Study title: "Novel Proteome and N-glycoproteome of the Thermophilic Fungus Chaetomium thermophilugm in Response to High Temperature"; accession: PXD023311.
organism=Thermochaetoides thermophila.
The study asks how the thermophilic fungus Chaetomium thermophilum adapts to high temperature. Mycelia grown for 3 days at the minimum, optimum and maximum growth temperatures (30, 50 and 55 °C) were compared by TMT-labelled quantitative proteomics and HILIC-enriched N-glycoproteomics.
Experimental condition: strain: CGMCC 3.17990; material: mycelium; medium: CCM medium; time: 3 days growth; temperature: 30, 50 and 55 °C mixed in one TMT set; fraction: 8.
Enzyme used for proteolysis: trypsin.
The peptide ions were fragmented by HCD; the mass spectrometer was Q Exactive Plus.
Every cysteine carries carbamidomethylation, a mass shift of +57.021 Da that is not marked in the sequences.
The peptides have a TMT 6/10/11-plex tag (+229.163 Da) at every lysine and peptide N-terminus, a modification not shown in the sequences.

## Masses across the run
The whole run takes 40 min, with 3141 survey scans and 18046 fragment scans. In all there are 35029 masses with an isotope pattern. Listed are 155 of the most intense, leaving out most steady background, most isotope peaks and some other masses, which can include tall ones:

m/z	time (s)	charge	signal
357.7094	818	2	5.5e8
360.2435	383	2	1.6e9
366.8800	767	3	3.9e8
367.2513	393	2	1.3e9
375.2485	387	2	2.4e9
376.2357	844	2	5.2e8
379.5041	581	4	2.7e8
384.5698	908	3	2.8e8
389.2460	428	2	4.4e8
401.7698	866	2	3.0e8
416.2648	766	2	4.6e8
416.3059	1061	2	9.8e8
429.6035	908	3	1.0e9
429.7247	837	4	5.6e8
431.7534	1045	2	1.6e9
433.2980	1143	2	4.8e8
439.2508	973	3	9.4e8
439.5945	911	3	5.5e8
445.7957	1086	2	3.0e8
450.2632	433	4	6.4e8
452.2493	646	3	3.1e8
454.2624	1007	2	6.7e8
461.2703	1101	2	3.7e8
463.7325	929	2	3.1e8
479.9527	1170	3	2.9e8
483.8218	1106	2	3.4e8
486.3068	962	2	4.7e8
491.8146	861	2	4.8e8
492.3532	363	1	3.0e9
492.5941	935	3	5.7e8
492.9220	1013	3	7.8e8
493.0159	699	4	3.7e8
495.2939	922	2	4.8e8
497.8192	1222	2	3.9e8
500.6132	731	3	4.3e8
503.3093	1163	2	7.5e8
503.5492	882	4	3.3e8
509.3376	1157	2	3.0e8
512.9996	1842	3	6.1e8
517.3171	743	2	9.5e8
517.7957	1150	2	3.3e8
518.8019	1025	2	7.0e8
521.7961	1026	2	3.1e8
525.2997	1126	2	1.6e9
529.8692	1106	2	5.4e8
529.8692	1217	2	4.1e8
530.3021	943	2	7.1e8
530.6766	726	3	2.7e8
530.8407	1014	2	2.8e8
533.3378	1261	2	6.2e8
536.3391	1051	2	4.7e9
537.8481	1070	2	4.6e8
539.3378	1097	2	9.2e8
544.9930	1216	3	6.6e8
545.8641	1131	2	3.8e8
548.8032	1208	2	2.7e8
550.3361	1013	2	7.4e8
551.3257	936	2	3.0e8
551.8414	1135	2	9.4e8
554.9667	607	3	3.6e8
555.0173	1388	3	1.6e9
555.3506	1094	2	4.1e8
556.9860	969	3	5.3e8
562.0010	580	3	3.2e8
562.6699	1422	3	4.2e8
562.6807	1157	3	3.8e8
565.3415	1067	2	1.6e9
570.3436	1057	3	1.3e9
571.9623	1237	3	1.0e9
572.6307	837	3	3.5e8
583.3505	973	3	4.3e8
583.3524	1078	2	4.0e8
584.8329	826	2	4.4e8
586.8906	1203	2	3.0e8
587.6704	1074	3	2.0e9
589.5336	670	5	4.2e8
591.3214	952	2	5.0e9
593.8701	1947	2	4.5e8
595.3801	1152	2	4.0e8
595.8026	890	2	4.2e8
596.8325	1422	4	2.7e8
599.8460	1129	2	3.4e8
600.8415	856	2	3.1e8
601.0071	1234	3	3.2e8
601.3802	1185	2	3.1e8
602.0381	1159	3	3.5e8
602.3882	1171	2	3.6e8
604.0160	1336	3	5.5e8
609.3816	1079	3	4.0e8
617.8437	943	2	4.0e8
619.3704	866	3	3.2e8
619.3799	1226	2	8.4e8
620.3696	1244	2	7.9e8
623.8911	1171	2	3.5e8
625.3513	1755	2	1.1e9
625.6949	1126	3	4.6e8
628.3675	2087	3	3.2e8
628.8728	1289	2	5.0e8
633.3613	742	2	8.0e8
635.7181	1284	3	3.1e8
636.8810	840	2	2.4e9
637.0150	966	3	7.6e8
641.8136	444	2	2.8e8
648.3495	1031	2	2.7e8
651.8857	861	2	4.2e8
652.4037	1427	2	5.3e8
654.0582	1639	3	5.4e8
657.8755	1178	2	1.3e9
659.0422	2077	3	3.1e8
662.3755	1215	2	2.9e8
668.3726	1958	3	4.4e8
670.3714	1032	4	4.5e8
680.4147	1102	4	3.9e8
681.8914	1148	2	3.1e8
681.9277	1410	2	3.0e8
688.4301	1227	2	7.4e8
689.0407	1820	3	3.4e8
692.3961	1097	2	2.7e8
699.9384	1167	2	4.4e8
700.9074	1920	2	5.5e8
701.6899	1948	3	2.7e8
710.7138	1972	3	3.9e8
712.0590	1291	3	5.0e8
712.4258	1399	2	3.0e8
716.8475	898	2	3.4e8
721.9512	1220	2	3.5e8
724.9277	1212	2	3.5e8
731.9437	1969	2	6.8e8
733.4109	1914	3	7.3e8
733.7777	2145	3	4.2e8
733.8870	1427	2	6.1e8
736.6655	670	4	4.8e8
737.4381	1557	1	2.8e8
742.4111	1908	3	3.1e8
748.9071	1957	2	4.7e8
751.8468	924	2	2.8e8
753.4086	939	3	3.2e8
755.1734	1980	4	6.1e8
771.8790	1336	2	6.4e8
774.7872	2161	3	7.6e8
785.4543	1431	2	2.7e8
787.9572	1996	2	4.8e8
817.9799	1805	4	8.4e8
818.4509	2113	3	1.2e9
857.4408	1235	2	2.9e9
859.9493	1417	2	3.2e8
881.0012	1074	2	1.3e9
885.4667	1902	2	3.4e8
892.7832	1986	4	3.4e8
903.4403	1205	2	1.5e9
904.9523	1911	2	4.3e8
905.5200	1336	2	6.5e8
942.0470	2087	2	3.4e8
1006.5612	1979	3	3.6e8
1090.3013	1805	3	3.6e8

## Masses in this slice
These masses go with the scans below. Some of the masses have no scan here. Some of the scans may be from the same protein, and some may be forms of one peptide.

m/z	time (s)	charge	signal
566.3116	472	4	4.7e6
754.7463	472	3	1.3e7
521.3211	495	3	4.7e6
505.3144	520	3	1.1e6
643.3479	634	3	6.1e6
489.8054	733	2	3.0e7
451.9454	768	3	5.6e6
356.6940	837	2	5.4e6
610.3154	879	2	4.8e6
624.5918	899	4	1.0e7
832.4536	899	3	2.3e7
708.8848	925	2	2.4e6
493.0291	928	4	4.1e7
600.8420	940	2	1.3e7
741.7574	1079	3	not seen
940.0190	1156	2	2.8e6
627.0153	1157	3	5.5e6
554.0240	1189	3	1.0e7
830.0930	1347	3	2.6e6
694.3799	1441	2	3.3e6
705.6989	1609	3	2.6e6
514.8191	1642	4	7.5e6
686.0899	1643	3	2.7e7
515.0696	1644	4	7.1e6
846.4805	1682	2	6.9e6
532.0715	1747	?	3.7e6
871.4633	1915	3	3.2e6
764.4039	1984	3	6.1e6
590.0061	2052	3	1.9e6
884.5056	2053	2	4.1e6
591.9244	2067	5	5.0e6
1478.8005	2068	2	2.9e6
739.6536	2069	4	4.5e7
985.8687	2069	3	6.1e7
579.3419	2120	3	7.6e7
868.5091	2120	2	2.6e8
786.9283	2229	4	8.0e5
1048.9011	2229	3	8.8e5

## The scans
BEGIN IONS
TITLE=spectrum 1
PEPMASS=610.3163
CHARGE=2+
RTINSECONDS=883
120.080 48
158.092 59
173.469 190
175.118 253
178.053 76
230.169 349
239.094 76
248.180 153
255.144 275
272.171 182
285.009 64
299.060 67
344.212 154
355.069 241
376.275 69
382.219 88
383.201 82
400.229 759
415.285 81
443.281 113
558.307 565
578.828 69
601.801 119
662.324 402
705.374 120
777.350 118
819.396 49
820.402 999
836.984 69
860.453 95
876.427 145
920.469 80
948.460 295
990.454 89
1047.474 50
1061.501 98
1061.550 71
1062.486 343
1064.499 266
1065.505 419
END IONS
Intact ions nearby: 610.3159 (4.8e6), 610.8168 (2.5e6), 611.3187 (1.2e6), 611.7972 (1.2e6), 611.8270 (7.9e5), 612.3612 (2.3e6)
Explained peaks: 820.402 (b5), 400.229 (y3), 558.307 (b3), 662.324 (y5), 230.169 (cleaved tag), 948.460 (b6), 255.144 (y2-NH3), 175.118 (y1), 272.171 (y2), 344.212 (b1), 876.427 (y7), 705.374 (b4), 601.801 (precursor-NH3++), 777.350 (y6), 443.281 (b2), 382.219 (y3-H2O), 383.201 (y3-NH3), 415.285 (a2), 920.469 (a6), 158.092 (y1-NH3), 120.080 (Imm-F)
Match: NVDFDQPR
How sure: 0.99
Lower-ranked matches: n/a
Protein: mitogen-activated protein kinase (CTHT_0016570, G0S2A7, Chaetomium thermophilum)

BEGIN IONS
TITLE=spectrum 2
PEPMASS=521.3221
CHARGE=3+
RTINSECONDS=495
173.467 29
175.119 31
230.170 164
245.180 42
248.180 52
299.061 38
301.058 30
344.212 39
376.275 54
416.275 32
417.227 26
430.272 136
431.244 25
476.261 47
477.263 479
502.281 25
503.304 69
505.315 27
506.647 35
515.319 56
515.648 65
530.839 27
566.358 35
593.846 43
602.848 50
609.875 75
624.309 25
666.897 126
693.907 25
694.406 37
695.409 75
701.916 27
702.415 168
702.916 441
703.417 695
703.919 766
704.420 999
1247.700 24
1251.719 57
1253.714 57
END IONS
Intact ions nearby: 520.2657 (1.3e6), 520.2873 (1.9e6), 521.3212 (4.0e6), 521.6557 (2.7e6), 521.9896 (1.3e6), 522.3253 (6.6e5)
Explained peaks: 703.417 (y4), 230.170 (cleaved tag), 430.272 (b4++), 609.875 (y7++), 515.648 (precursor-NH3+++), 515.319 (precursor-H2O+++), 376.275 (y1), 593.846 (b7++), 344.212 (b1), 566.358 (y6++), 505.315 (y2), 530.839 (y5++), 502.281 (b3), 431.244 (b2)
Match: NSAKPTEK
How sure: 0.99
Lower-ranked matches: n/a
Protein: Poly [ADP-ribose] polymerase (CTHT_0050720, G0SD40, Chaetomium thermophilum)

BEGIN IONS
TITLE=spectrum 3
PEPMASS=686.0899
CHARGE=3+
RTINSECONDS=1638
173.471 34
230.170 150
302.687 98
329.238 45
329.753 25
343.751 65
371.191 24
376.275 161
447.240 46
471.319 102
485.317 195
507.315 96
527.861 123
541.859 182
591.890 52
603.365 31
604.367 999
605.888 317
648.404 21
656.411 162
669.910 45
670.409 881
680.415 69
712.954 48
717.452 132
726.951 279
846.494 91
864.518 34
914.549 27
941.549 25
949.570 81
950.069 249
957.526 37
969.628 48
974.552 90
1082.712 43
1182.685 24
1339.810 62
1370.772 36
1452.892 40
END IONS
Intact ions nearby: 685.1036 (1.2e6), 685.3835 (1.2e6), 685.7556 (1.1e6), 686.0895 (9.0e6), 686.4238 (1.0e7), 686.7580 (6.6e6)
Explained peaks: 604.367 (y3), 670.409 (b7++), 605.888 (b6++), 726.951 (b8++), 485.317 (b4++), 541.859 (b5++), 376.275 (y1), 230.170 (cleaved tag), 717.452 (y4), 302.687 (y3++), 507.315 (y2), 846.494 (y5), 974.552 (y6), 680.415 (precursor-NH3+++), 343.751 (b2++), 1339.810 (b7), 969.628 (b4), 329.238 (b1), 1082.712 (b5), 1452.892 (b8), 957.526 (y6-NH3), 1370.772 (y9), 864.518 (y10++), 371.191 (internal IQE)
Match: VKPWIQEIPMK
How sure: 0.99
Lower-ranked matches: n/a
Protein: alcohol dehydrogenase (NADP(+)) (CTHT_0000590, G0RYU3, Chaetomium thermophilum)

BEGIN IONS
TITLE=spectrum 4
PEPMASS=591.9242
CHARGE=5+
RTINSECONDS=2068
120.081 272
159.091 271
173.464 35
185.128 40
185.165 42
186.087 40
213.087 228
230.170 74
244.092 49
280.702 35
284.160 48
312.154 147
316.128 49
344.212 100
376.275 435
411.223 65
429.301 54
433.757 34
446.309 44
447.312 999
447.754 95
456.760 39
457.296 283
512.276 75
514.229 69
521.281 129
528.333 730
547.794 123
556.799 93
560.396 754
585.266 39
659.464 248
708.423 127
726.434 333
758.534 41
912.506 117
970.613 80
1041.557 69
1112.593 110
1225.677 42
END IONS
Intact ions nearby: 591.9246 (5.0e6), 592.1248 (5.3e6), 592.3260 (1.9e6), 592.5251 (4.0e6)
Explained peaks: 447.312 (y2), 560.396 (y3), 528.333 (b3), 376.275 (y1), 726.434 (b5), 457.296 (b2), 120.081 (Imm-F), 159.091 (Imm-W), 659.464 (y4), 213.087 (internal PD), 312.154 (internal PDV), 708.423 (b5-H2O), 912.506 (b6), 1112.593 (b8), 344.212 (b1), 970.613 (y7), 230.170 (cleaved tag), 514.229 (internal PTWE), 1041.557 (b7), 411.223 (internal PDVV), 429.301 (a2), 316.128 (internal WE), 244.092 (internal NE), 1225.677 (b9), 758.534 (y5), 186.087 (internal AN), 185.128 (internal LA), 585.266 (internal PTWEA), 280.702 (y3++)
Match: NLAPTWEALANNFANEPDVVIAK
How sure: 0.99
Lower-ranked matches: n/a
Protein: protein disulfide-isomerase (CTHT_0065740, G0SGB6, Chaetomium thermophilum)

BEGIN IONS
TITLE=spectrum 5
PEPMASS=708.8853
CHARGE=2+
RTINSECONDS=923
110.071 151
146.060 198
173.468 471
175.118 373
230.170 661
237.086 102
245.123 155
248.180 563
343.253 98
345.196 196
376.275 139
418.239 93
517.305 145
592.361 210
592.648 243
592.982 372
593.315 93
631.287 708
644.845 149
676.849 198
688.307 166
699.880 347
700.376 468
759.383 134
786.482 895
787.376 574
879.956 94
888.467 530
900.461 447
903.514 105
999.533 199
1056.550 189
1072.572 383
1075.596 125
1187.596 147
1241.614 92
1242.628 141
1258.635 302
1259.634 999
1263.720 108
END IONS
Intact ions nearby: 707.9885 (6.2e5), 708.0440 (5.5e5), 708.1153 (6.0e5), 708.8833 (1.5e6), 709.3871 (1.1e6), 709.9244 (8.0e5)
Explained peaks: 786.482 (y8), 631.287 (b4), 230.170 (cleaved tag), 787.376 (b6), 700.376 (precursor-NH3++), 900.461 (b7), 1072.572 (y11), 175.118 (y1), 699.880 (precursor-H2O++), 999.533 (b8), 345.196 (b1), 1056.550 (b9), 688.307 (b5), 245.123 (y2-NH3), 517.305 (y5), 759.383 (a6), 418.239 (y4)
Match: DGNDGVIVGVSR
How sure: 0.99
Lower-ranked matches: n/a
Protein: NADP-dependent oxidoreductase domain-containing protein (CTHT_0042070, G0SAF3, Chaetomium thermophilum)

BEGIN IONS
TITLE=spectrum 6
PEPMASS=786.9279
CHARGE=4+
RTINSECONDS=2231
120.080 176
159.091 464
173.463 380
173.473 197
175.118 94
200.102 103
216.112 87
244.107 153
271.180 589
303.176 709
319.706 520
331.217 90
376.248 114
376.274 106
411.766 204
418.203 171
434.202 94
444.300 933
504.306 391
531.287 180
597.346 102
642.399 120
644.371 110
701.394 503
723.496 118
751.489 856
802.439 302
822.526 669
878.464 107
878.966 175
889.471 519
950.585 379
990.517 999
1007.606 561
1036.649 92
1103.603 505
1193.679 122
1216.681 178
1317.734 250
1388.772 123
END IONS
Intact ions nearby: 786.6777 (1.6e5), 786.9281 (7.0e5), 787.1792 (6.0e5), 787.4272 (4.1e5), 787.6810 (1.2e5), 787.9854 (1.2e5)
Explained peaks: 990.517 (y9), 444.300 (b2), 751.489 (b5), 303.176 (y2), 822.526 (b6), 1007.606 (b8), 889.471 (y8), 1103.603 (y10), 701.394 (y6), 159.091 (Imm-W), 950.585 (b7), 802.439 (y7), 1317.734 (y12), 531.287 (y4), 1216.681 (y11), 120.080 (Imm-F), 418.203 (y3), 244.107 (internal GW), 1388.772 (y13), 1193.679 (b9), 723.496 (a5), 644.371 (y5), 200.102 (internal AQ), 175.118 (y1), 434.202 (internal ATNF), 331.217 (b1), 216.112 (internal GW-CO)
Match: TLPPLAQGWEATNFATLITSTGLLDQR isolated at M+1
How sure: 0.98
Lower-ranked matches: n/a
Protein: FAD dependent oxidoreductase domain-containing protein (CTHT_0051260, G0SDC2, Chaetomium thermophilum)

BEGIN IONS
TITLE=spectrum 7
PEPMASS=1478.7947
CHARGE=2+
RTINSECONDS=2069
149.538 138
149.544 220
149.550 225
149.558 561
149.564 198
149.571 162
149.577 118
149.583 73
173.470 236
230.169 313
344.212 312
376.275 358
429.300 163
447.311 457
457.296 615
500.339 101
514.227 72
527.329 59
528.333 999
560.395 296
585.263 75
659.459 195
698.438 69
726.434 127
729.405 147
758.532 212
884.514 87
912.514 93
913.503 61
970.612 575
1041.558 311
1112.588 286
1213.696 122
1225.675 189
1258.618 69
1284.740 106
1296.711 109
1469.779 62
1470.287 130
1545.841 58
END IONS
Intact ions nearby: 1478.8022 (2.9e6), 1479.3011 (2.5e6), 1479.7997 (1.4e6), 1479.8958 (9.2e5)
Explained peaks: 528.333 (b3), 457.296 (b2), 970.612 (y7), 447.311 (y2), 376.275 (y1), 230.169 (cleaved tag), 344.212 (b1), 1041.558 (b7), 560.395 (y3), 1112.588 (b8), 758.532 (y5), 659.459 (y4), 1225.675 (b9), 429.300 (a2), 1470.287 (precursor-NH3++ iso1), 726.434 (b5), 1213.696 (y9), 1296.711 (b10), 1284.740 (y10), 500.339 (a3), 912.514 (b6), 884.514 (a6), 585.263 (internal PTWEA), 514.227 (internal PTWE), 698.438 (a5), 1469.779 (precursor-NH3++), 913.503 (y15-H2O++), 1545.841 (y12)
Match: NLAPTWEALANNFANEPDVVIAK isolated at M+1
How sure: 0.50
Lower-ranked matches: NLAPTWEALAN[Deamidated]NFANEPDVVIAK, probability 0.45
Protein: protein disulfide-isomerase (CTHT_0065740, G0SGB6, Chaetomium thermophilum)

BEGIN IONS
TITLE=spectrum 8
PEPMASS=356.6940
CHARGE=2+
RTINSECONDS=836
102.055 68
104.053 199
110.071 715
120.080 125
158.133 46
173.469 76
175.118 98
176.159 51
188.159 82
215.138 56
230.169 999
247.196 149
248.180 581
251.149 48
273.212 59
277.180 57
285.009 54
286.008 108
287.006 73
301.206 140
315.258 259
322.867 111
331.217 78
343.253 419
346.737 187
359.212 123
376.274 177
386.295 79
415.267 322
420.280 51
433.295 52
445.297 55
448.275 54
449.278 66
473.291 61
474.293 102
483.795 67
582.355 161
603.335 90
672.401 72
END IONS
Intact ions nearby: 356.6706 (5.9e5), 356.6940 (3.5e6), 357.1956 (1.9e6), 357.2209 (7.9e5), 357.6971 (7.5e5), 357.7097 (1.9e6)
Explained peaks: none
Match: unassigned

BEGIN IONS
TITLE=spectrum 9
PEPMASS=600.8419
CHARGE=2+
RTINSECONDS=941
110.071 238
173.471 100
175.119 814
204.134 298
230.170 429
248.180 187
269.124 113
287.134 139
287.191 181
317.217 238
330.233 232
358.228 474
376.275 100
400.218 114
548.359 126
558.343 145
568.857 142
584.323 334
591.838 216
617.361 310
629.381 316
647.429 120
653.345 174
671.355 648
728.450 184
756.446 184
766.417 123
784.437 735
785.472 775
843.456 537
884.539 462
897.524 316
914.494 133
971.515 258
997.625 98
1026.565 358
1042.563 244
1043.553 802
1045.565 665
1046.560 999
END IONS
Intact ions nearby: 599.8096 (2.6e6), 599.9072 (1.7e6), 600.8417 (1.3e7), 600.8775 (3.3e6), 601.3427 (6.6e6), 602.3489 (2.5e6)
Explained peaks: 175.119 (y1), 784.437 (b6), 671.355 (b5), 843.456 (y7), 358.228 (b2), 230.170 (cleaved tag), 1026.565 (b8), 584.323 (b4), 897.524 (b7), 617.361 (y5), 330.233 (a2), 591.838 (precursor-H2O++), 756.446 (a6), 287.191 (b1), 653.345 (b5-H2O), 287.134 (y2-NH3), 914.494 (y8), 400.218 (y3-NH3)
Match: GAPESIIER
How sure: 0.99
Lower-ranked matches: n/a
Protein: Calcium-transporting ATPase (CTHT_0054200, G0SBN4, Chaetomium thermophilum)

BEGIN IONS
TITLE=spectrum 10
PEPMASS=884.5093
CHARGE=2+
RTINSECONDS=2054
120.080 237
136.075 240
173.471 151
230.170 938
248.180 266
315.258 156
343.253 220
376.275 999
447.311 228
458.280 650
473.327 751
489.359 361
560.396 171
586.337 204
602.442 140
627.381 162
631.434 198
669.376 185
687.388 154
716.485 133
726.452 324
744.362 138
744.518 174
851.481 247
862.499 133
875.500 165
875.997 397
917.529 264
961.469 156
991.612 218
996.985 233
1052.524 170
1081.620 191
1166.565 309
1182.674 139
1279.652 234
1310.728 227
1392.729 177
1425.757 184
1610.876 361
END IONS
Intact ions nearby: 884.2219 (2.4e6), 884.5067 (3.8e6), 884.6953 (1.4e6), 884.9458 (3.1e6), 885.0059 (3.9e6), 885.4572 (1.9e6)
Explained peaks: 376.275 (y1), 230.170 (cleaved tag), 458.280 (b2), 875.997 (precursor-NH3++), 489.359 (y2), 1166.565 (b7), 917.529 (y5-NH3), 120.080 (Imm-F), 1279.652 (b8), 1310.728 (y8), 343.253 (b1), 586.337 (b3), 1081.620 (y6), 669.376 (b4-H2O), 1425.757 (y9), 1392.729 (b9), 1052.524 (b6), 875.500 (precursor-H2O++), 315.258 (a1), 687.388 (b4), 602.442 (y3), 1182.674 (y7), 716.485 (y4)
Match: LDQTFW[Dioxidation]NLLK
How sure: 0.90
Lower-ranked matches: n/a
Protein: Glucanase (CTHT_0042000, G0SAE6, Chaetomium thermophilum)

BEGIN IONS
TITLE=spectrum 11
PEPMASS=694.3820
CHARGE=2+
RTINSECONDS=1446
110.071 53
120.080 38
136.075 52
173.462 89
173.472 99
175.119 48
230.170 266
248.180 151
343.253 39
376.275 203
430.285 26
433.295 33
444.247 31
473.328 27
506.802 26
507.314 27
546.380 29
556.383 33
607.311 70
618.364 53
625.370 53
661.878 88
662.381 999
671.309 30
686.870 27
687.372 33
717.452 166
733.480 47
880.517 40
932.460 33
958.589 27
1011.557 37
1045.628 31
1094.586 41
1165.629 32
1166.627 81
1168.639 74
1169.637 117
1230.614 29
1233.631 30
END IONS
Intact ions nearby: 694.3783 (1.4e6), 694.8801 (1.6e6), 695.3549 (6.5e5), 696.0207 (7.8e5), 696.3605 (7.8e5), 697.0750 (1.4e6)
Explained peaks: 662.381 (precursor-CH4SO++), 230.170 (cleaved tag), 376.275 (y1), 717.452 (y4), 607.311 (b3-CH4SO), 136.075 (Imm-Y), 880.517 (y5), 1011.557 (y6), 444.247 (b2-CH4SO), 671.309 (b3), 507.314 (y2)
Match: M[Oxidation]MYPLMK
How sure: 0.95
Lower-ranked matches: n/a
Protein: Twinfilin (CTHT_0021560, G0S3K3, Chaetomium thermophilum)

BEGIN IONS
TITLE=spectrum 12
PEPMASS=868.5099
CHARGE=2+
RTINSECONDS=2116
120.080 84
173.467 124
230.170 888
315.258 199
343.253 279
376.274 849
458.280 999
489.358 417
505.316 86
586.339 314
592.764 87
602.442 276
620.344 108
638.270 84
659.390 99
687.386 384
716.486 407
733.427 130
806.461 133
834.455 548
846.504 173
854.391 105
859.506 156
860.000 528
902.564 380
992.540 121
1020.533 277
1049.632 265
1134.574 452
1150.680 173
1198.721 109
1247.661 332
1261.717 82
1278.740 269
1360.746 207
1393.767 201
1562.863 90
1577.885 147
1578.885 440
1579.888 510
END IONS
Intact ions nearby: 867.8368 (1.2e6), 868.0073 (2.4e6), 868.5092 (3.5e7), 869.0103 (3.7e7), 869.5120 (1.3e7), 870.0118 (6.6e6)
Compared with scan 10, this peptide measures about 32.00 Da lighter. The peaks in common include that scan's b1, b2, b3, b4, y1, y2, y3 and y4. Shifted by that mass: that scan's b6 to 1020.533, b7 to 1134.574, b8 to 1247.661, b9 to 1360.746, y6 to 1049.632.
Explained peaks: 458.280 (b2), 230.170 (cleaved tag), 376.274 (y1), 834.455 (b5), 860.000 (precursor-NH3++), 1134.574 (b7), 489.358 (y2), 716.486 (y4), 687.386 (b4), 902.564 (y5), 1247.661 (b8), 586.339 (b3), 343.253 (b1), 1020.533 (b6), 602.442 (y3), 1278.740 (y8), 1049.632 (y6), 1360.746 (b9), 1393.767 (y9), 315.258 (a1), 1150.680 (y7), 859.506 (precursor-H2O++), 806.461 (a5), 992.540 (a6), 659.390 (a4), 120.080 (Imm-F), 1261.717 (y8-NH3)
Match: LDQTFWNLLK
How sure: 0.99
Lower-ranked matches: n/a
Protein: Glucanase (CTHT_0042000, G0SAE6, Chaetomium thermophilum)

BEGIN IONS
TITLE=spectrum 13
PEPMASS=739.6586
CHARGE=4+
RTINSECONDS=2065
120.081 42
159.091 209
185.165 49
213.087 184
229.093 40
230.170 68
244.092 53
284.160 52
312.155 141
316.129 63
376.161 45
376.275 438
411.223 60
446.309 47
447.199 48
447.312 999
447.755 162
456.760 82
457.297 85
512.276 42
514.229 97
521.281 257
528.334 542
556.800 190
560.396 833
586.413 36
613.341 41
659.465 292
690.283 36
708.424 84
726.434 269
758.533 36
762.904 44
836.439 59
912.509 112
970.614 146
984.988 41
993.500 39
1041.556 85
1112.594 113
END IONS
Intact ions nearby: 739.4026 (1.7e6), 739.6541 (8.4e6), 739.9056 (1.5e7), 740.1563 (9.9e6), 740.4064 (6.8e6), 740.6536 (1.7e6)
Same neutral mass as scan 4, at another charge and at about the same time. Shared peaks include that scan's b7, b8, y1, y2, y3, y4, y5 and y7.
Explained peaks: 447.312 (y2), 560.396 (y3), 528.334 (b3), 376.275 (y1), 659.465 (y4), 726.434 (b5), 159.091 (Imm-W), 213.087 (internal PD), 970.614 (y7), 312.155 (internal PDV), 1112.594 (b8), 912.509 (b6), 514.229 (internal PTWE), 1041.556 (b7), 457.297 (b2), 708.424 (b5-H2O), 230.170 (cleaved tag), 316.129 (internal WE), 411.223 (internal PDVV), 244.092 (internal NE), 447.199 (internal ANNF), 376.161 (internal NNF), 120.081 (Imm-F), 229.093 (internal NN), 758.533 (y5)
Match: NLAPTWEALANNFANEPDVVIAK
How sure: 0.90
Lower-ranked matches: n/a
Protein: protein disulfide-isomerase (CTHT_0065740, G0SGB6, Chaetomium thermophilum)

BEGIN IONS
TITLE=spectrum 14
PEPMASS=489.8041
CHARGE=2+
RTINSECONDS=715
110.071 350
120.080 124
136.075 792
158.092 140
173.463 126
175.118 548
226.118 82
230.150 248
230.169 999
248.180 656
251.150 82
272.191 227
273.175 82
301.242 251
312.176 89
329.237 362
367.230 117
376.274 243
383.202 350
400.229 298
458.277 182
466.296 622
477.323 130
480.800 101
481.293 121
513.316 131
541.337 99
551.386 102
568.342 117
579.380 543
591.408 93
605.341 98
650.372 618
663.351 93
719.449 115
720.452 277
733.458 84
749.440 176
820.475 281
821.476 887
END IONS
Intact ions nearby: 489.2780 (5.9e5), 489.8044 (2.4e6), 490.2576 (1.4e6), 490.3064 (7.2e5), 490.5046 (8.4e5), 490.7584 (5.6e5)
Explained peaks: 230.169 (cleaved tag), 466.296 (b2), 650.372 (y6), 175.118 (y1), 579.380 (b3), 329.237 (b1), 110.071 (Imm-H), 383.202 (y4-NH3), 400.229 (y4), 301.242 (a1), 158.092 (y1-NH3), 513.316 (y5), 481.293 (precursor-NH3++), 367.230 (b5++), 551.386 (a3), 480.800 (precursor-H2O++), 733.458 (b5), 251.150 (internal HL), 226.118 (internal PGA)
Match: VHLPGAR
How sure: 0.80
Lower-ranked matches: n/a
Protein: Glucanase (CTHT_0042000, G0SAE6, Chaetomium thermophilum), if the peptide is right

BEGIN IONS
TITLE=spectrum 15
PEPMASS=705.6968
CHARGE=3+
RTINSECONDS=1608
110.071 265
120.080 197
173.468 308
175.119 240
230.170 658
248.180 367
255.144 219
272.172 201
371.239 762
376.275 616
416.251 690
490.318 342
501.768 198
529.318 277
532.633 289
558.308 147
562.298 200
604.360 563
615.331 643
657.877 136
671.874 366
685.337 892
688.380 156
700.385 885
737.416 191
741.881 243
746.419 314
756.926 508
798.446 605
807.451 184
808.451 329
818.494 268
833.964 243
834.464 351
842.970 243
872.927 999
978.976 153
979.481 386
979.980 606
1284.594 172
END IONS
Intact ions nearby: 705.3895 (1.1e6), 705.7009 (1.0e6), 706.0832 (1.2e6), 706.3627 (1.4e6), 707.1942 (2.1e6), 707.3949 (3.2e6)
Explained peaks: 872.927 (b10++), 685.337 (b7++), 371.239 (y3), 416.251 (b3++), 230.170 (cleaved tag), 746.419 (y6), 741.881 (b8++), 175.119 (y1), 255.144 (y2-NH3), 272.172 (y2), 562.298 (b5++), 120.080 (Imm-F), 1284.594 (y10)
Match: EKDYEMDLFDVPR
How sure: 0.99
Lower-ranked matches: n/a
Protein: Uncharacterized protein (CTHT_0048940, G0SB54, Chaetomium thermophilum)

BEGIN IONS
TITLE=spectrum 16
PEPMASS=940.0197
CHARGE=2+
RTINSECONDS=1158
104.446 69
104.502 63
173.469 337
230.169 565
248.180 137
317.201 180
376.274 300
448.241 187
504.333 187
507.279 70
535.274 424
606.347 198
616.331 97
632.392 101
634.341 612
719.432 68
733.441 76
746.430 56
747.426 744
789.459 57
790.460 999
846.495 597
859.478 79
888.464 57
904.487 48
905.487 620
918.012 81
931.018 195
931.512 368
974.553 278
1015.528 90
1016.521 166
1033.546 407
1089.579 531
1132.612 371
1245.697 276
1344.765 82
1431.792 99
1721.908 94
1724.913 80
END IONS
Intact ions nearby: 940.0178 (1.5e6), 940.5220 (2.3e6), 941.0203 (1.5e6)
Explained peaks: 790.460 (y5), 747.426 (b5), 905.487 (y6), 634.341 (b4), 846.495 (b6), 230.169 (cleaved tag), 1089.579 (b8), 535.274 (b3), 1033.546 (y7), 1132.612 (y8), 931.512 (precursor-NH3++), 376.274 (y1), 974.553 (b7), 1245.697 (y9), 606.347 (a4), 931.018 (precursor-H2O++), 448.241 (b2), 504.333 (y2), 317.201 (b1), 1016.521 (y7-NH3), 632.392 (y3), 1431.792 (y11), 616.331 (b4-H2O), 1015.528 (y7-H2O), 1344.765 (y10), 733.441 (y4), 507.279 (a3), 719.432 (a5), 888.464 (y6-NH3)
Match: SMSVLVQN[Deamidated]GTQQK
How sure: 0.99
Lower-ranked matches: n/a
Protein: Calcium-transporting ATPase (CTHT_0054200, G0SBN4, Chaetomium thermophilum)

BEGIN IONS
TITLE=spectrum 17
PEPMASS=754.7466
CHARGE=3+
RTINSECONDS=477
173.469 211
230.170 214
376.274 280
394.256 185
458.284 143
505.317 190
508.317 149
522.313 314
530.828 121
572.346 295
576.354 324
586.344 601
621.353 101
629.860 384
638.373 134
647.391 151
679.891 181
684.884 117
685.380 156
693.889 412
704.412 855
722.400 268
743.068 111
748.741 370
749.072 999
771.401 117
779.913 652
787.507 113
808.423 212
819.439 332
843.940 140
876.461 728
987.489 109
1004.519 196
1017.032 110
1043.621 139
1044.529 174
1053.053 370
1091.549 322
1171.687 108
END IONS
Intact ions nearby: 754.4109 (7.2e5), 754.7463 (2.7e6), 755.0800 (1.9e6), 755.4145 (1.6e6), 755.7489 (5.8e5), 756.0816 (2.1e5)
Explained peaks: 749.072 (precursor-NH3+++), 704.412 (y5), 876.461 (y7), 779.913 (b10++), 586.344 (b6++), 693.889 (b8++), 629.860 (b7++), 748.741 (precursor-H2O+++), 819.439 (y6), 576.354 (y3), 1091.549 (y9), 522.313 (b5++), 376.274 (y1), 722.400 (b9++), 230.170 (cleaved tag), 808.423 (b11++), 1004.519 (y8), 505.317 (y2), 394.256 (b3++), 685.380 (b8-NH3++), 647.391 (y4), 458.284 (b4++), 843.940 (b12++), 1043.621 (b5), 684.884 (b8-H2O++), 771.401 (b10-NH3++), 787.507 (b3), 987.489 (y8-NH3), 1171.687 (b6)
Match: KAEQQQSQGN[Deamidated]GAAEK
How sure: 0.99
Lower-ranked matches: n/a
Protein: Putative phosphatidylinositol transporter protein (CTHT_0017550, G0S2K5, Chaetomium thermophilum)

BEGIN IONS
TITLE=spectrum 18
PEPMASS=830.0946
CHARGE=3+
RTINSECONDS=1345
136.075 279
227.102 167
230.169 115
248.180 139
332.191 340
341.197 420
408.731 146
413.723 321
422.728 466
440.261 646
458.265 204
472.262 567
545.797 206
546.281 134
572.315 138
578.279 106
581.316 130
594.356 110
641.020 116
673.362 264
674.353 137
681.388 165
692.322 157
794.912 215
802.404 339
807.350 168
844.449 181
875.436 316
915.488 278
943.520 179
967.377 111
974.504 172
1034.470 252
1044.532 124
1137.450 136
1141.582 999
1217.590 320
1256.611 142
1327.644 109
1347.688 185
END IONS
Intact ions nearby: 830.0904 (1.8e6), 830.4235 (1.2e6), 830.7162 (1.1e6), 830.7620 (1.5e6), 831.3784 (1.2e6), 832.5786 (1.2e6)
Explained peaks: 1141.582 (y11), 472.262 (b6++), 422.728 (b5++), 341.197 (b4++), 332.191 (b4-H2O++), 802.404 (y8), 413.723 (b5-H2O++), 136.075 (Imm-Y), 915.488 (y9), 673.362 (y7), 545.797 (b7++), 1347.688 (b10), 844.449 (b5), 943.520 (b6), 227.102 (internal PE), 681.388 (b4), 1256.611 (y12), 572.315 (y6), 674.353 (b10++), 581.316 (b8++), 1044.532 (y10), 230.169 (cleaved tag), 594.356 (b3), 1327.644 (y13)
Match: LNHSYVFAADPEIETGATAPR
How sure: 0.99
Lower-ranked matches: n/a
Protein: FAD dependent oxidoreductase domain-containing protein (CTHT_0051260, G0SDC2, Chaetomium thermophilum)

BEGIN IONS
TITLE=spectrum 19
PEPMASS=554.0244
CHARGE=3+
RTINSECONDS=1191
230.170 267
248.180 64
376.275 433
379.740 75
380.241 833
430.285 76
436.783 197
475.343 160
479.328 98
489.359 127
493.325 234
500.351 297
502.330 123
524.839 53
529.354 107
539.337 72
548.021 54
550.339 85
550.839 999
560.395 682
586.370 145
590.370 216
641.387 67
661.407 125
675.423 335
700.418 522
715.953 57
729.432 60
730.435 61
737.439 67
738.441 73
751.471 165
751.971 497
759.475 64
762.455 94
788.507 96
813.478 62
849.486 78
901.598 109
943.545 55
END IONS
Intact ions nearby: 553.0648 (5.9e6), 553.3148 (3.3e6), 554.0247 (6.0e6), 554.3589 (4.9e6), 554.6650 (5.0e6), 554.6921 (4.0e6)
Explained peaks: 550.839 (b6++), 380.241 (b3++), 560.395 (y3), 376.275 (y1), 675.423 (y4), 230.170 (cleaved tag), 493.325 (b5++), 436.783 (b4++), 489.359 (y2), 901.598 (y6), 788.507 (y5), 759.475 (b3), 548.021 (precursor-H2O+++)
Match: KGDILN[Deamidated]ALK
How sure: 0.99
Lower-ranked matches: n/a
Protein: Glucanase (CTHT_0042000, G0SAE6, Chaetomium thermophilum)

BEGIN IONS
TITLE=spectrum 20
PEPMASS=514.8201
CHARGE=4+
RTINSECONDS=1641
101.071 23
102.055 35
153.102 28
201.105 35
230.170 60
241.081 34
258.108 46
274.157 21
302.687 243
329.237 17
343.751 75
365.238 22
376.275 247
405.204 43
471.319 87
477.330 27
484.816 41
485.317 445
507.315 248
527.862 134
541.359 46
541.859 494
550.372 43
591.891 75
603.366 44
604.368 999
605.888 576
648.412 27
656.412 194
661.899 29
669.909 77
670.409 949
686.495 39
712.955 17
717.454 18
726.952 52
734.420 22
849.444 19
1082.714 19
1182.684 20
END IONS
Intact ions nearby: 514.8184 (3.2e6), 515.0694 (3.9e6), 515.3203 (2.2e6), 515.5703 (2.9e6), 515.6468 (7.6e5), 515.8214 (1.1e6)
The same neutral mass as scan 3, in a different charge state and at about the same time. The peaks in common include that scan's b6++, b7++, b8++, y1, y2, y3, y3++ and y4.
Explained peaks: 604.368 (y3), 670.409 (b7++), 605.888 (b6++), 541.859 (b5++), 485.317 (b4++), 507.315 (y2), 376.275 (y1), 302.687 (y3++), 343.751 (b2++), 230.170 (cleaved tag), 726.952 (b8++), 258.108 (internal QE), 686.495 (b2), 102.055 (Imm-E), 661.899 (b7-NH3++), 101.071 (Imm-Q), 1082.714 (b5), 717.454 (y4), 329.237 (b1)
Match: VKPWIQEIPMK
How sure: 0.99
Lower-ranked matches: n/a
Protein: alcohol dehydrogenase (NADP(+)) (CTHT_0000590, G0RYU3, Chaetomium thermophilum)

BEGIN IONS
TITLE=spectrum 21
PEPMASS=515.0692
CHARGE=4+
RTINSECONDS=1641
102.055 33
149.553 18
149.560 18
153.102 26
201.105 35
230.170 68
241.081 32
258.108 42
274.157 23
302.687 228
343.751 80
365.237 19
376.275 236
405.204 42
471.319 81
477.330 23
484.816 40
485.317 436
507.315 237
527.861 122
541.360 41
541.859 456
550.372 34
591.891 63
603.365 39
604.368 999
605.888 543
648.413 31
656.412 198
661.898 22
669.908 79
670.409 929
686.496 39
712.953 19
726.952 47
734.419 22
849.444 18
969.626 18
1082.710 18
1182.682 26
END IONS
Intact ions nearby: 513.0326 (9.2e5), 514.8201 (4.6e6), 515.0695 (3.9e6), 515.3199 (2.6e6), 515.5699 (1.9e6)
Explained peaks: 604.368 (y3), 670.409 (b7++), 605.888 (b6++), 541.859 (b5++), 485.317 (b4++), 507.315 (y2), 376.275 (y1), 302.687 (y3++), 343.751 (b2++), 230.170 (cleaved tag), 726.952 (b8++), 258.108 (internal QE), 686.496 (b2), 102.055 (Imm-E), 661.898 (b7-NH3++), 1082.710 (b5), 969.626 (b4)
Match: VKPWIQEIPMK isolated at M+1
How sure: 0.99
Lower-ranked matches: n/a
Protein: alcohol dehydrogenase (NADP(+)) (CTHT_0000590, G0RYU3, Chaetomium thermophilum)

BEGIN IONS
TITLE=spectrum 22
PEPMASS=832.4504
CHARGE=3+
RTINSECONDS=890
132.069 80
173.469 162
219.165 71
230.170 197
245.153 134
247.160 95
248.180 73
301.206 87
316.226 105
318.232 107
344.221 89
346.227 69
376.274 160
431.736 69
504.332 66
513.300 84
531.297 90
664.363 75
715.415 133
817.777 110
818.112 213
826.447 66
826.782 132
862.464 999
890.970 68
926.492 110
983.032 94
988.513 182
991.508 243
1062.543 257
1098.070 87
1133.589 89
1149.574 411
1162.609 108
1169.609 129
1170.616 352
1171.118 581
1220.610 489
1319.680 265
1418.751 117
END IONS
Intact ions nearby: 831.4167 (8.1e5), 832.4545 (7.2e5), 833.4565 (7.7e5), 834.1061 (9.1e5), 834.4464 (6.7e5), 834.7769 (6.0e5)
Explained peaks: 230.170 (cleaved tag), 988.513 (y6), 376.274 (y1), 715.415 (b5), 826.782 (precursor-NH3+++), 926.492 (y15++), 983.032 (y16++), 531.297 (b3), 301.206 (b1), 1098.070 (y18++), 513.300 (b8++), 890.970 (y14++), 826.447 (precursor-H2O+++)
Match: ATEIAPGRPGNLTPEQEEK
How sure: 0.90
Lower-ranked matches: n/a
Protein: Putative phosphatidylinositol transporter protein (CTHT_0017550, G0S2K5, Chaetomium thermophilum)

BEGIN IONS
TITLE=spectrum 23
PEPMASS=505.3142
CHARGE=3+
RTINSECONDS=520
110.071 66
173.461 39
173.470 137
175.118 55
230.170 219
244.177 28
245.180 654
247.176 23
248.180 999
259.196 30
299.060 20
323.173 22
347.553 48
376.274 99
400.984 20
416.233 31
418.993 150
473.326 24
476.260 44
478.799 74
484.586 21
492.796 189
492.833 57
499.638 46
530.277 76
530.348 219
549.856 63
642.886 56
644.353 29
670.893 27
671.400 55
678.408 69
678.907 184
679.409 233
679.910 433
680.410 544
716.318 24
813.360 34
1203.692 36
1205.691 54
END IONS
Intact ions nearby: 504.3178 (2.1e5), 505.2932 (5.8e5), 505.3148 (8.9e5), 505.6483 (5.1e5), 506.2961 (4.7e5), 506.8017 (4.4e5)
Explained peaks: 230.170 (cleaved tag), 530.348 (y3), 492.796 (b5++), 376.274 (y1), 530.277 (b3), 549.856 (y6++), 492.833 (y5++), 499.638 (precursor-NH3+++), 416.233 (b2), 259.196 (a1)
Match: GENPKPGK
How sure: 0.95
Lower-ranked matches: n/a
Protein: Poly [ADP-ribose] polymerase (CTHT_0050720, G0SD40, Chaetomium thermophilum)

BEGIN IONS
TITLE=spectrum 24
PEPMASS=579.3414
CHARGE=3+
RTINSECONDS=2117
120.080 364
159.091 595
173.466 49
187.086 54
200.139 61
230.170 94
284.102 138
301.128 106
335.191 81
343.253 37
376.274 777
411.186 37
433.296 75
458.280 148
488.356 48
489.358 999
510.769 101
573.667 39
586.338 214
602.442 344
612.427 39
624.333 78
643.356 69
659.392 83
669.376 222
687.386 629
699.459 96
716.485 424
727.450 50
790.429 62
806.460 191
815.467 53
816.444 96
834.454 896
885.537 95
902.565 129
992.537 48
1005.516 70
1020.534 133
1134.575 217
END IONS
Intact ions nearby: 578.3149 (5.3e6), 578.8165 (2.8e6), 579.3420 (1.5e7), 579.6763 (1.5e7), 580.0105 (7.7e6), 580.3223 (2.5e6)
Same neutral mass as scan 12, at another charge and at about the same time. Shared peaks include scan 12's b5, b6, b7, y1, y2, y3, y4 and y5.
Explained peaks: 489.358 (y2), 834.454 (b5), 376.274 (y1), 687.386 (b4), 159.091 (Imm-W), 716.485 (y4), 120.080 (Imm-F), 602.442 (y3), 669.376 (b4-H2O), 1134.575 (b7), 586.338 (b3), 806.460 (a5), 458.280 (b2), 1020.534 (b6), 902.565 (y5), 301.128 (internal WN), 699.459 (y4-NH3), 816.444 (b5-H2O), 885.537 (y5-NH3), 230.170 (cleaved tag), 659.392 (a4), 992.537 (a6), 573.667 (precursor-NH3+++), 343.253 (b1)
Match: LDQTFWNLLK
How sure: 0.99
Lower-ranked matches: n/a
Protein: Glucanase (CTHT_0042000, G0SAE6, Chaetomium thermophilum)

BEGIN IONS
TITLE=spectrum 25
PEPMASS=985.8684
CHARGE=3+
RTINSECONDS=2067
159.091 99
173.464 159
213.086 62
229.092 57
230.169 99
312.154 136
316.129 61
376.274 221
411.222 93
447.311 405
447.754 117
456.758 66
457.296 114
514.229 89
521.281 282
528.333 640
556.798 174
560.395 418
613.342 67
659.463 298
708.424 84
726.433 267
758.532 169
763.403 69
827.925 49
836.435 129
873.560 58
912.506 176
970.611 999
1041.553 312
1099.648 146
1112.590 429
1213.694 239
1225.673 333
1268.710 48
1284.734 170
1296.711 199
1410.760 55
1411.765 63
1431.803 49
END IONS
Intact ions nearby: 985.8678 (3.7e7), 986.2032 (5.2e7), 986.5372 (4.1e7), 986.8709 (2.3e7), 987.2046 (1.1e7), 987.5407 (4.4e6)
Same neutral mass as scan 4, in a different charge state and at about the same time. Recurring here: scan 4's b8, b9, y1, y2, y3, y4, y5 and y7.
Explained peaks: 970.611 (y7), 528.333 (b3), 1112.590 (b8), 560.395 (y3), 447.311 (y2), 1225.673 (b9), 1041.553 (b7), 659.463 (y4), 726.433 (b5), 1213.694 (y9), 376.274 (y1), 1296.711 (b10), 912.506 (b6), 1284.734 (y10), 758.532 (y5), 1099.648 (y8), 312.154 (internal PDV), 457.296 (b2), 230.169 (cleaved tag), 159.091 (Imm-W), 411.222 (internal PDVV), 514.229 (internal PTWE), 708.424 (b5-H2O), 1411.765 (b11 iso1), 213.086 (internal PD), 316.129 (internal WE), 873.560 (y6), 229.092 (internal NN), 1410.760 (b11), 1431.803 (y11), 1268.710 (a10)
Match: NLAPTWEALANNFANEPDVVIAK
How sure: 0.99
Lower-ranked matches: n/a
Protein: protein disulfide-isomerase (CTHT_0065740, G0SGB6, Chaetomium thermophilum)

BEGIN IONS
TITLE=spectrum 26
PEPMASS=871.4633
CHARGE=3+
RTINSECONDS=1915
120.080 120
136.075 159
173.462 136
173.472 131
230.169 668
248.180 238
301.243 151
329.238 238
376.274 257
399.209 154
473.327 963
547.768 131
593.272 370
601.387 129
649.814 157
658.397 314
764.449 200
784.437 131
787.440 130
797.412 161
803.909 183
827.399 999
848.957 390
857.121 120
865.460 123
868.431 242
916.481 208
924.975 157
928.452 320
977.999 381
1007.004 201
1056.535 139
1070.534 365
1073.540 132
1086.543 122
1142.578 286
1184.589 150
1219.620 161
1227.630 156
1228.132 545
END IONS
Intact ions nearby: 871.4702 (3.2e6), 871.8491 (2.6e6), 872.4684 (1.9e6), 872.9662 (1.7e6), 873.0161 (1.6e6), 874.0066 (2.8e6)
Explained peaks: 473.327 (y2), 230.169 (cleaved tag), 848.957 (y11++), 977.999 (y13++), 1070.534 (b15++), 658.397 (b4), 1142.578 (y16++), 376.274 (y1), 868.431 (b12++), 329.238 (b1), 916.481 (b6), 764.449 (y4), 803.909 (b11++), 136.075 (Imm-Y), 924.975 (b13++), 301.243 (a1), 1184.589 (b8-NH3), 784.437 (y10++), 787.440 (b5), 601.387 (y3), 865.460 (precursor-H2O+++)
Match: VLTDEEERYLEELYQPK
How sure: 0.99
Lower-ranked matches: n/a
Protein: Putative aryl-alcohol protein (CTHT_0046570, G0S9N9, Chaetomium thermophilum)

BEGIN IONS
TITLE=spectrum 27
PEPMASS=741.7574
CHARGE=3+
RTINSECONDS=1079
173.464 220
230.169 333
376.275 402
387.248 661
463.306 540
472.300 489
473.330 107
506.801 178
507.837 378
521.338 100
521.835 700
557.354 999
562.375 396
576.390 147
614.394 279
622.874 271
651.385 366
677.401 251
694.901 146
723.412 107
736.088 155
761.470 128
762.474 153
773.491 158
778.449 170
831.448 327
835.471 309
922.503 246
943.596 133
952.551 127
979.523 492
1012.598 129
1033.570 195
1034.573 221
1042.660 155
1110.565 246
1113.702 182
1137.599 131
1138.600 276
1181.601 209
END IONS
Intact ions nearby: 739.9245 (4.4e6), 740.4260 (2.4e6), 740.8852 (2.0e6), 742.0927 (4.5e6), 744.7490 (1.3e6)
Explained peaks: 557.354 (b7++), 521.835 (b6++), 387.248 (b3++), 463.306 (y2), 979.523 (y8), 472.300 (b5++), 376.275 (y1), 562.375 (y3), 651.385 (b9++), 230.169 (cleaved tag), 831.448 (b13++), 835.471 (y6), 622.874 (b8++), 677.401 (y4), 1110.565 (y9), 922.503 (y7), 1181.601 (y10), 1113.702 (b7), 778.449 (y5), 773.491 (b3), 736.088 (precursor-NH3+++), 1042.660 (b6), 694.901 (b10++), 943.596 (b5), 723.412 (b11++)
Match: KADIGVAMGSGTDVSK
How sure: 0.99
Lower-ranked matches: n/a
Protein: Calcium-transporting ATPase (CTHT_0054200, G0SBN4, Chaetomium thermophilum)

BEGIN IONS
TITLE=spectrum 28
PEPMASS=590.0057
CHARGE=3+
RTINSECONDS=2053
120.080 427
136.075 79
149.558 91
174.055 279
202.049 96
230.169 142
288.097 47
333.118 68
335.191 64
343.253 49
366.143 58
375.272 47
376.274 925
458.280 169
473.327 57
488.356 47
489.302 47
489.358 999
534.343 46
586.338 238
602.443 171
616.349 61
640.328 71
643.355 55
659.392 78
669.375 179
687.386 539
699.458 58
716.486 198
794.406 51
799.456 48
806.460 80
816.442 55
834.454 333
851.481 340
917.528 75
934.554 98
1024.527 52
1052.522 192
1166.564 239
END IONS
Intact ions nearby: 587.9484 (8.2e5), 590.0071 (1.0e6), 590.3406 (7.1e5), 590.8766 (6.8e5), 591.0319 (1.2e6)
Same neutral mass as scan 10, at another charge and at about the same time. Shared peaks include scan 10's b3, b4, b6, b7, y1, y2, y3 and y4.
Explained peaks: 489.358 (y2), 376.274 (y1), 687.386 (b4), 120.080 (Imm-F), 834.454 (b5), 1166.564 (b7), 586.338 (b3), 716.486 (y4), 1052.522 (b6), 669.375 (b4-H2O), 602.443 (y3), 458.280 (b2), 230.169 (cleaved tag), 934.554 (y5), 806.460 (a5), 659.392 (a4), 917.528 (y5-NH3), 333.118 (internal W[Dioxidation]N), 366.143 (internal FW[Dioxidation]), 699.458 (y4-NH3), 816.442 (b5-H2O), 1024.527 (a6), 343.253 (b1)
Match: LDQTFW[Dioxidation]NLLK
How sure: 0.90
Lower-ranked matches: n/a
Protein: Glucanase (CTHT_0042000, G0SAE6, Chaetomium thermophilum)

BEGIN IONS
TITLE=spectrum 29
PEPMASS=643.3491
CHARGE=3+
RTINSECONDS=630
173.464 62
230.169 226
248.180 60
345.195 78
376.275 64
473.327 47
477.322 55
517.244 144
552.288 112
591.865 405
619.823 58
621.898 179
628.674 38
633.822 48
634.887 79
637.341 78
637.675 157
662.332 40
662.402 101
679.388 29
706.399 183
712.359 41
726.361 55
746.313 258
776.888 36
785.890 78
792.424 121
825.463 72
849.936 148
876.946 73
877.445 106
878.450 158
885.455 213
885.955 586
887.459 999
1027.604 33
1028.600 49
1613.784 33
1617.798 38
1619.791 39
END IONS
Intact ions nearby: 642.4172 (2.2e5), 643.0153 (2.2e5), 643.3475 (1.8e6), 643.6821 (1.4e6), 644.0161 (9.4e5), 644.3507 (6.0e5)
Explained peaks: 591.865 (y6++), 746.313 (b5), 230.169 (cleaved tag), 706.399 (y8++), 637.675 (precursor-NH3+++), 517.244 (b3), 792.424 (y10++), 552.288 (b6++), 662.402 (y4), 345.195 (b1), 637.341 (precursor-H2O+++), 825.463 (y5), 376.275 (y1), 477.322 (y2), 726.361 (b9++), 633.822 (b7++), 662.332 (b8++), 776.888 (b10++)
Match: DGDNDKYGQTK
How sure: 0.99
Lower-ranked matches: n/a
Protein: Putative phosphatidylinositol transporter protein (CTHT_0017550, G0S2K5, Chaetomium thermophilum)

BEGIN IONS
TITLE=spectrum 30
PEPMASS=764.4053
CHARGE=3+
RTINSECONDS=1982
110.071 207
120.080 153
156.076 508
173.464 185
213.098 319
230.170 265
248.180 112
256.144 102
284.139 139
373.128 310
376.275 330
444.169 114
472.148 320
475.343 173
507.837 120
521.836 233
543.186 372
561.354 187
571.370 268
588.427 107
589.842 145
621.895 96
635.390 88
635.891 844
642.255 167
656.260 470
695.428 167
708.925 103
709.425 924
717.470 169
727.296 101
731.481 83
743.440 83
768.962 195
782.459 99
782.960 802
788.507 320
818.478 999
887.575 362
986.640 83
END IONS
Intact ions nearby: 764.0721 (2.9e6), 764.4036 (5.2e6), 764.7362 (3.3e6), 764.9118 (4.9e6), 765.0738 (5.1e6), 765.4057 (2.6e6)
Explained peaks: 818.478 (b11++), 709.425 (b9++), 635.891 (b8++), 782.960 (b10++), 156.076 (y1), 656.260 (y5), 213.098 (y2), 373.128 (y3), 571.370 (b7++), 230.170 (cleaved tag), 521.836 (b6++), 110.071 (Imm-H), 120.080 (Imm-F), 284.139 (internal PW), 444.169 (internal PWC), 256.144 (internal PW-CO), 727.296 (y6), 731.481 (b3)
Match: SGKPTLVEFFAPWCGH
How sure: 0.99
Lower-ranked matches: n/a
Protein: protein disulfide-isomerase (CTHT_0065740, G0SGB6, Chaetomium thermophilum)

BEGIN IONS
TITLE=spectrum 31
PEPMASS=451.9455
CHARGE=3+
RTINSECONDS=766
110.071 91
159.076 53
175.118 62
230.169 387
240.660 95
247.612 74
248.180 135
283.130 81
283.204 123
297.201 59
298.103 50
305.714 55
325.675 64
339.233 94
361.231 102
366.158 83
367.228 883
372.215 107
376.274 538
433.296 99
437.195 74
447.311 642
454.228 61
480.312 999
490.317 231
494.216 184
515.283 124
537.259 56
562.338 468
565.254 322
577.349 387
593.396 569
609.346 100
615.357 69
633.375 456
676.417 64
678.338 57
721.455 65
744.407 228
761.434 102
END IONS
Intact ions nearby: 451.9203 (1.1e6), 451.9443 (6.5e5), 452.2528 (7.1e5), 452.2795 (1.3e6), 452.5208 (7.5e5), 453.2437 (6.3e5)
Explained peaks: 480.312 (b2), 367.228 (b1), 447.311 (y2), 593.396 (b3), 376.274 (y1), 562.338 (y3), 633.375 (y4), 230.169 (cleaved tag), 744.407 (y5-NH3), 372.215 (y5-H2O++), 361.231 (b4++), 761.434 (y5), 240.660 (b2++), 339.233 (a1), 110.071 (Imm-H), 721.455 (b4), 297.201 (b3++)
Match: HLLQADAK
How sure: 0.99
Lower-ranked matches: n/a
Protein: Uncharacterized protein (CTHT_0048940, G0SB54, Chaetomium thermophilum)

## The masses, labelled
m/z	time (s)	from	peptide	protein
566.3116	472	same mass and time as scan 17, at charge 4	KAEQQQSQGN[Deamidated]GAAEK	Putative phosphatidylinositol transporter protein (G0S2K5)
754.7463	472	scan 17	KAEQQQSQGN[Deamidated]GAAEK	Putative phosphatidylinositol transporter protein (G0S2K5)
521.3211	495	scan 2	NSAKPTEK	Poly [ADP-ribose] polymerase (G0SD40)
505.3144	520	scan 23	GENPKPGK	Poly [ADP-ribose] polymerase (G0SD40)
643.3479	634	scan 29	DGDNDKYGQTK	Putative phosphatidylinositol transporter protein (G0S2K5)
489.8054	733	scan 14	VHLPGAR (uncertain)	Glucanase (G0SAE6), if the peptide is right
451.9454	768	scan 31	HLLQADAK	Uncharacterized protein (G0SB54)
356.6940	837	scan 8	not assigned	-
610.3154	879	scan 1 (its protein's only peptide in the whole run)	NVDFDQPR	mitogen-activated protein kinase (G0S2A7) (rests on one peptide)
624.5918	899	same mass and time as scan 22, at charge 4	ATEIAPGRPGNLTPEQEEK	Putative phosphatidylinositol transporter protein (G0S2K5)
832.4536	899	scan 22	ATEIAPGRPGNLTPEQEEK	Putative phosphatidylinositol transporter protein (G0S2K5)
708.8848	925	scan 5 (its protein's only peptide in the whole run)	DGNDGVIVGVSR	NADP-dependent oxidoreductase domain-containing protein (G0SAF3) (rests on one peptide)
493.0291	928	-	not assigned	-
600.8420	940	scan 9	GAPESIIER	Calcium-transporting ATPase (G0SBN4)
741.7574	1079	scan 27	KADIGVAMGSGTDVSK	Calcium-transporting ATPase (G0SBN4)
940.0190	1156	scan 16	SMSVLVQN[Deamidated]GTQQK	Calcium-transporting ATPase (G0SBN4)
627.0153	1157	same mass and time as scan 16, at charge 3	SMSVLVQN[Deamidated]GTQQK	Calcium-transporting ATPase (G0SBN4)
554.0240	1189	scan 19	KGDILN[Deamidated]ALK	Glucanase (G0SAE6)
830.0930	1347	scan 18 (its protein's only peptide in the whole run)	LNHSYVFAADPEIETGATAPR	FAD dependent oxidoreductase domain-containing protein (G0SDC2) (rests on one peptide)
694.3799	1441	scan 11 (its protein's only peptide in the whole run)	M[Oxidation]MYPLMK	Twinfilin (G0S3K3) (rests on one peptide)
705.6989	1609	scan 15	EKDYEMDLFDVPR	Uncharacterized protein (G0SB54)
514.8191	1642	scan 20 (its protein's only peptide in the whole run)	VKPWIQEIPMK	alcohol dehydrogenase (NADP(+)) (G0RYU3) (rests on one peptide)
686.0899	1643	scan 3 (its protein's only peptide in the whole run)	VKPWIQEIPMK	alcohol dehydrogenase (NADP(+)) (G0RYU3) (rests on one peptide)
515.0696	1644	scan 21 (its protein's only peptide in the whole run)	VKPWIQEIPMK isolated at M+1	alcohol dehydrogenase (NADP(+)) (G0RYU3) (rests on one peptide)
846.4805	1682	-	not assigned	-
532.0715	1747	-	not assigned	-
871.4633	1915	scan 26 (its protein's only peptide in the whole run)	VLTDEEERYLEELYQPK	Putative aryl-alcohol protein (G0S9N9) (rests on one peptide)
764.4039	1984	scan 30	SGKPTLVEFFAPWCGH	protein disulfide-isomerase (G0SGB6)
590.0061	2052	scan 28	LDQTFW[Dioxidation]NLLK	Glucanase (G0SAE6)
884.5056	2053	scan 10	LDQTFW[Dioxidation]NLLK	Glucanase (G0SAE6)
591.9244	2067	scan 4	NLAPTWEALANNFANEPDVVIAK	protein disulfide-isomerase (G0SGB6)
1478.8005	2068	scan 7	NLAPTWEALANNFANEPDVVIAK isolated at M+1 (uncertain)	protein disulfide-isomerase (G0SGB6)
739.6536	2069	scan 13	NLAPTWEALANNFANEPDVVIAK	protein disulfide-isomerase (G0SGB6)
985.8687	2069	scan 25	NLAPTWEALANNFANEPDVVIAK	protein disulfide-isomerase (G0SGB6)
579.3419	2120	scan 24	LDQTFWNLLK	Glucanase (G0SAE6)
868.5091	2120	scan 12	LDQTFWNLLK	Glucanase (G0SAE6)
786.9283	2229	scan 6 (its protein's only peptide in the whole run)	TLPPLAQGWEATNFATLITSTGLLDQR isolated at M+1	FAD dependent oxidoreductase domain-containing protein (G0SDC2) (rests on one peptide)
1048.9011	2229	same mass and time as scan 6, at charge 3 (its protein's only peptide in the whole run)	TLPPLAQGWEATNFATLITSTGLLDQR isolated at M+1	FAD dependent oxidoreductase domain-containing protein (G0SDC2) (rests on one peptide)

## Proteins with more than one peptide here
- Scans 2 and 23: 2 peptides of Poly [ADP-ribose] polymerase (CTHT_0050720, G0SD40, Chaetomium thermophilum). These scans cover residues 93-100 and 314-321 of its 725 residues.
- Scans 4, 7, 13, 25 and 30: 2 peptides of protein disulfide-isomerase (CTHT_0065740, G0SGB6, Chaetomium thermophilum). These scans cover residues 37-52 and 175-197 of its 372 residues.
- Scans 6 and 18: 2 peptides of FAD dependent oxidoreductase domain-containing protein (CTHT_0051260, G0SDC2, Chaetomium thermophilum). These scans cover residues 320-340 and 502-528 of its 531 residues.
- Scans 9, 16 and 27: 3 peptides of Calcium-transporting ATPase (CTHT_0054200, G0SBN4, Chaetomium thermophilum). These scans cover residues 487-499, 504-512 and 702-717 of its 995 residues.
- Scans 10, 12, 19, 24 and 28: 2 peptides of Glucanase (CTHT_0042000, G0SAE6, Chaetomium thermophilum). These scans cover residues 51-69 of its 384 residues. Scan 14 may belong here too.
- Scans 15 and 31: 2 peptides of Uncharacterized protein (CTHT_0048940, G0SB54, Chaetomium thermophilum). These scans cover residues 569-581 and 592-599 of its 983 residues.
- Scans 17, 22 and 29: 3 peptides of Putative phosphatidylinositol transporter protein (CTHT_0017550, G0S2K5, Chaetomium thermophilum). These scans cover residues 2-20, 99-109 and 459-473 of its 494 residues.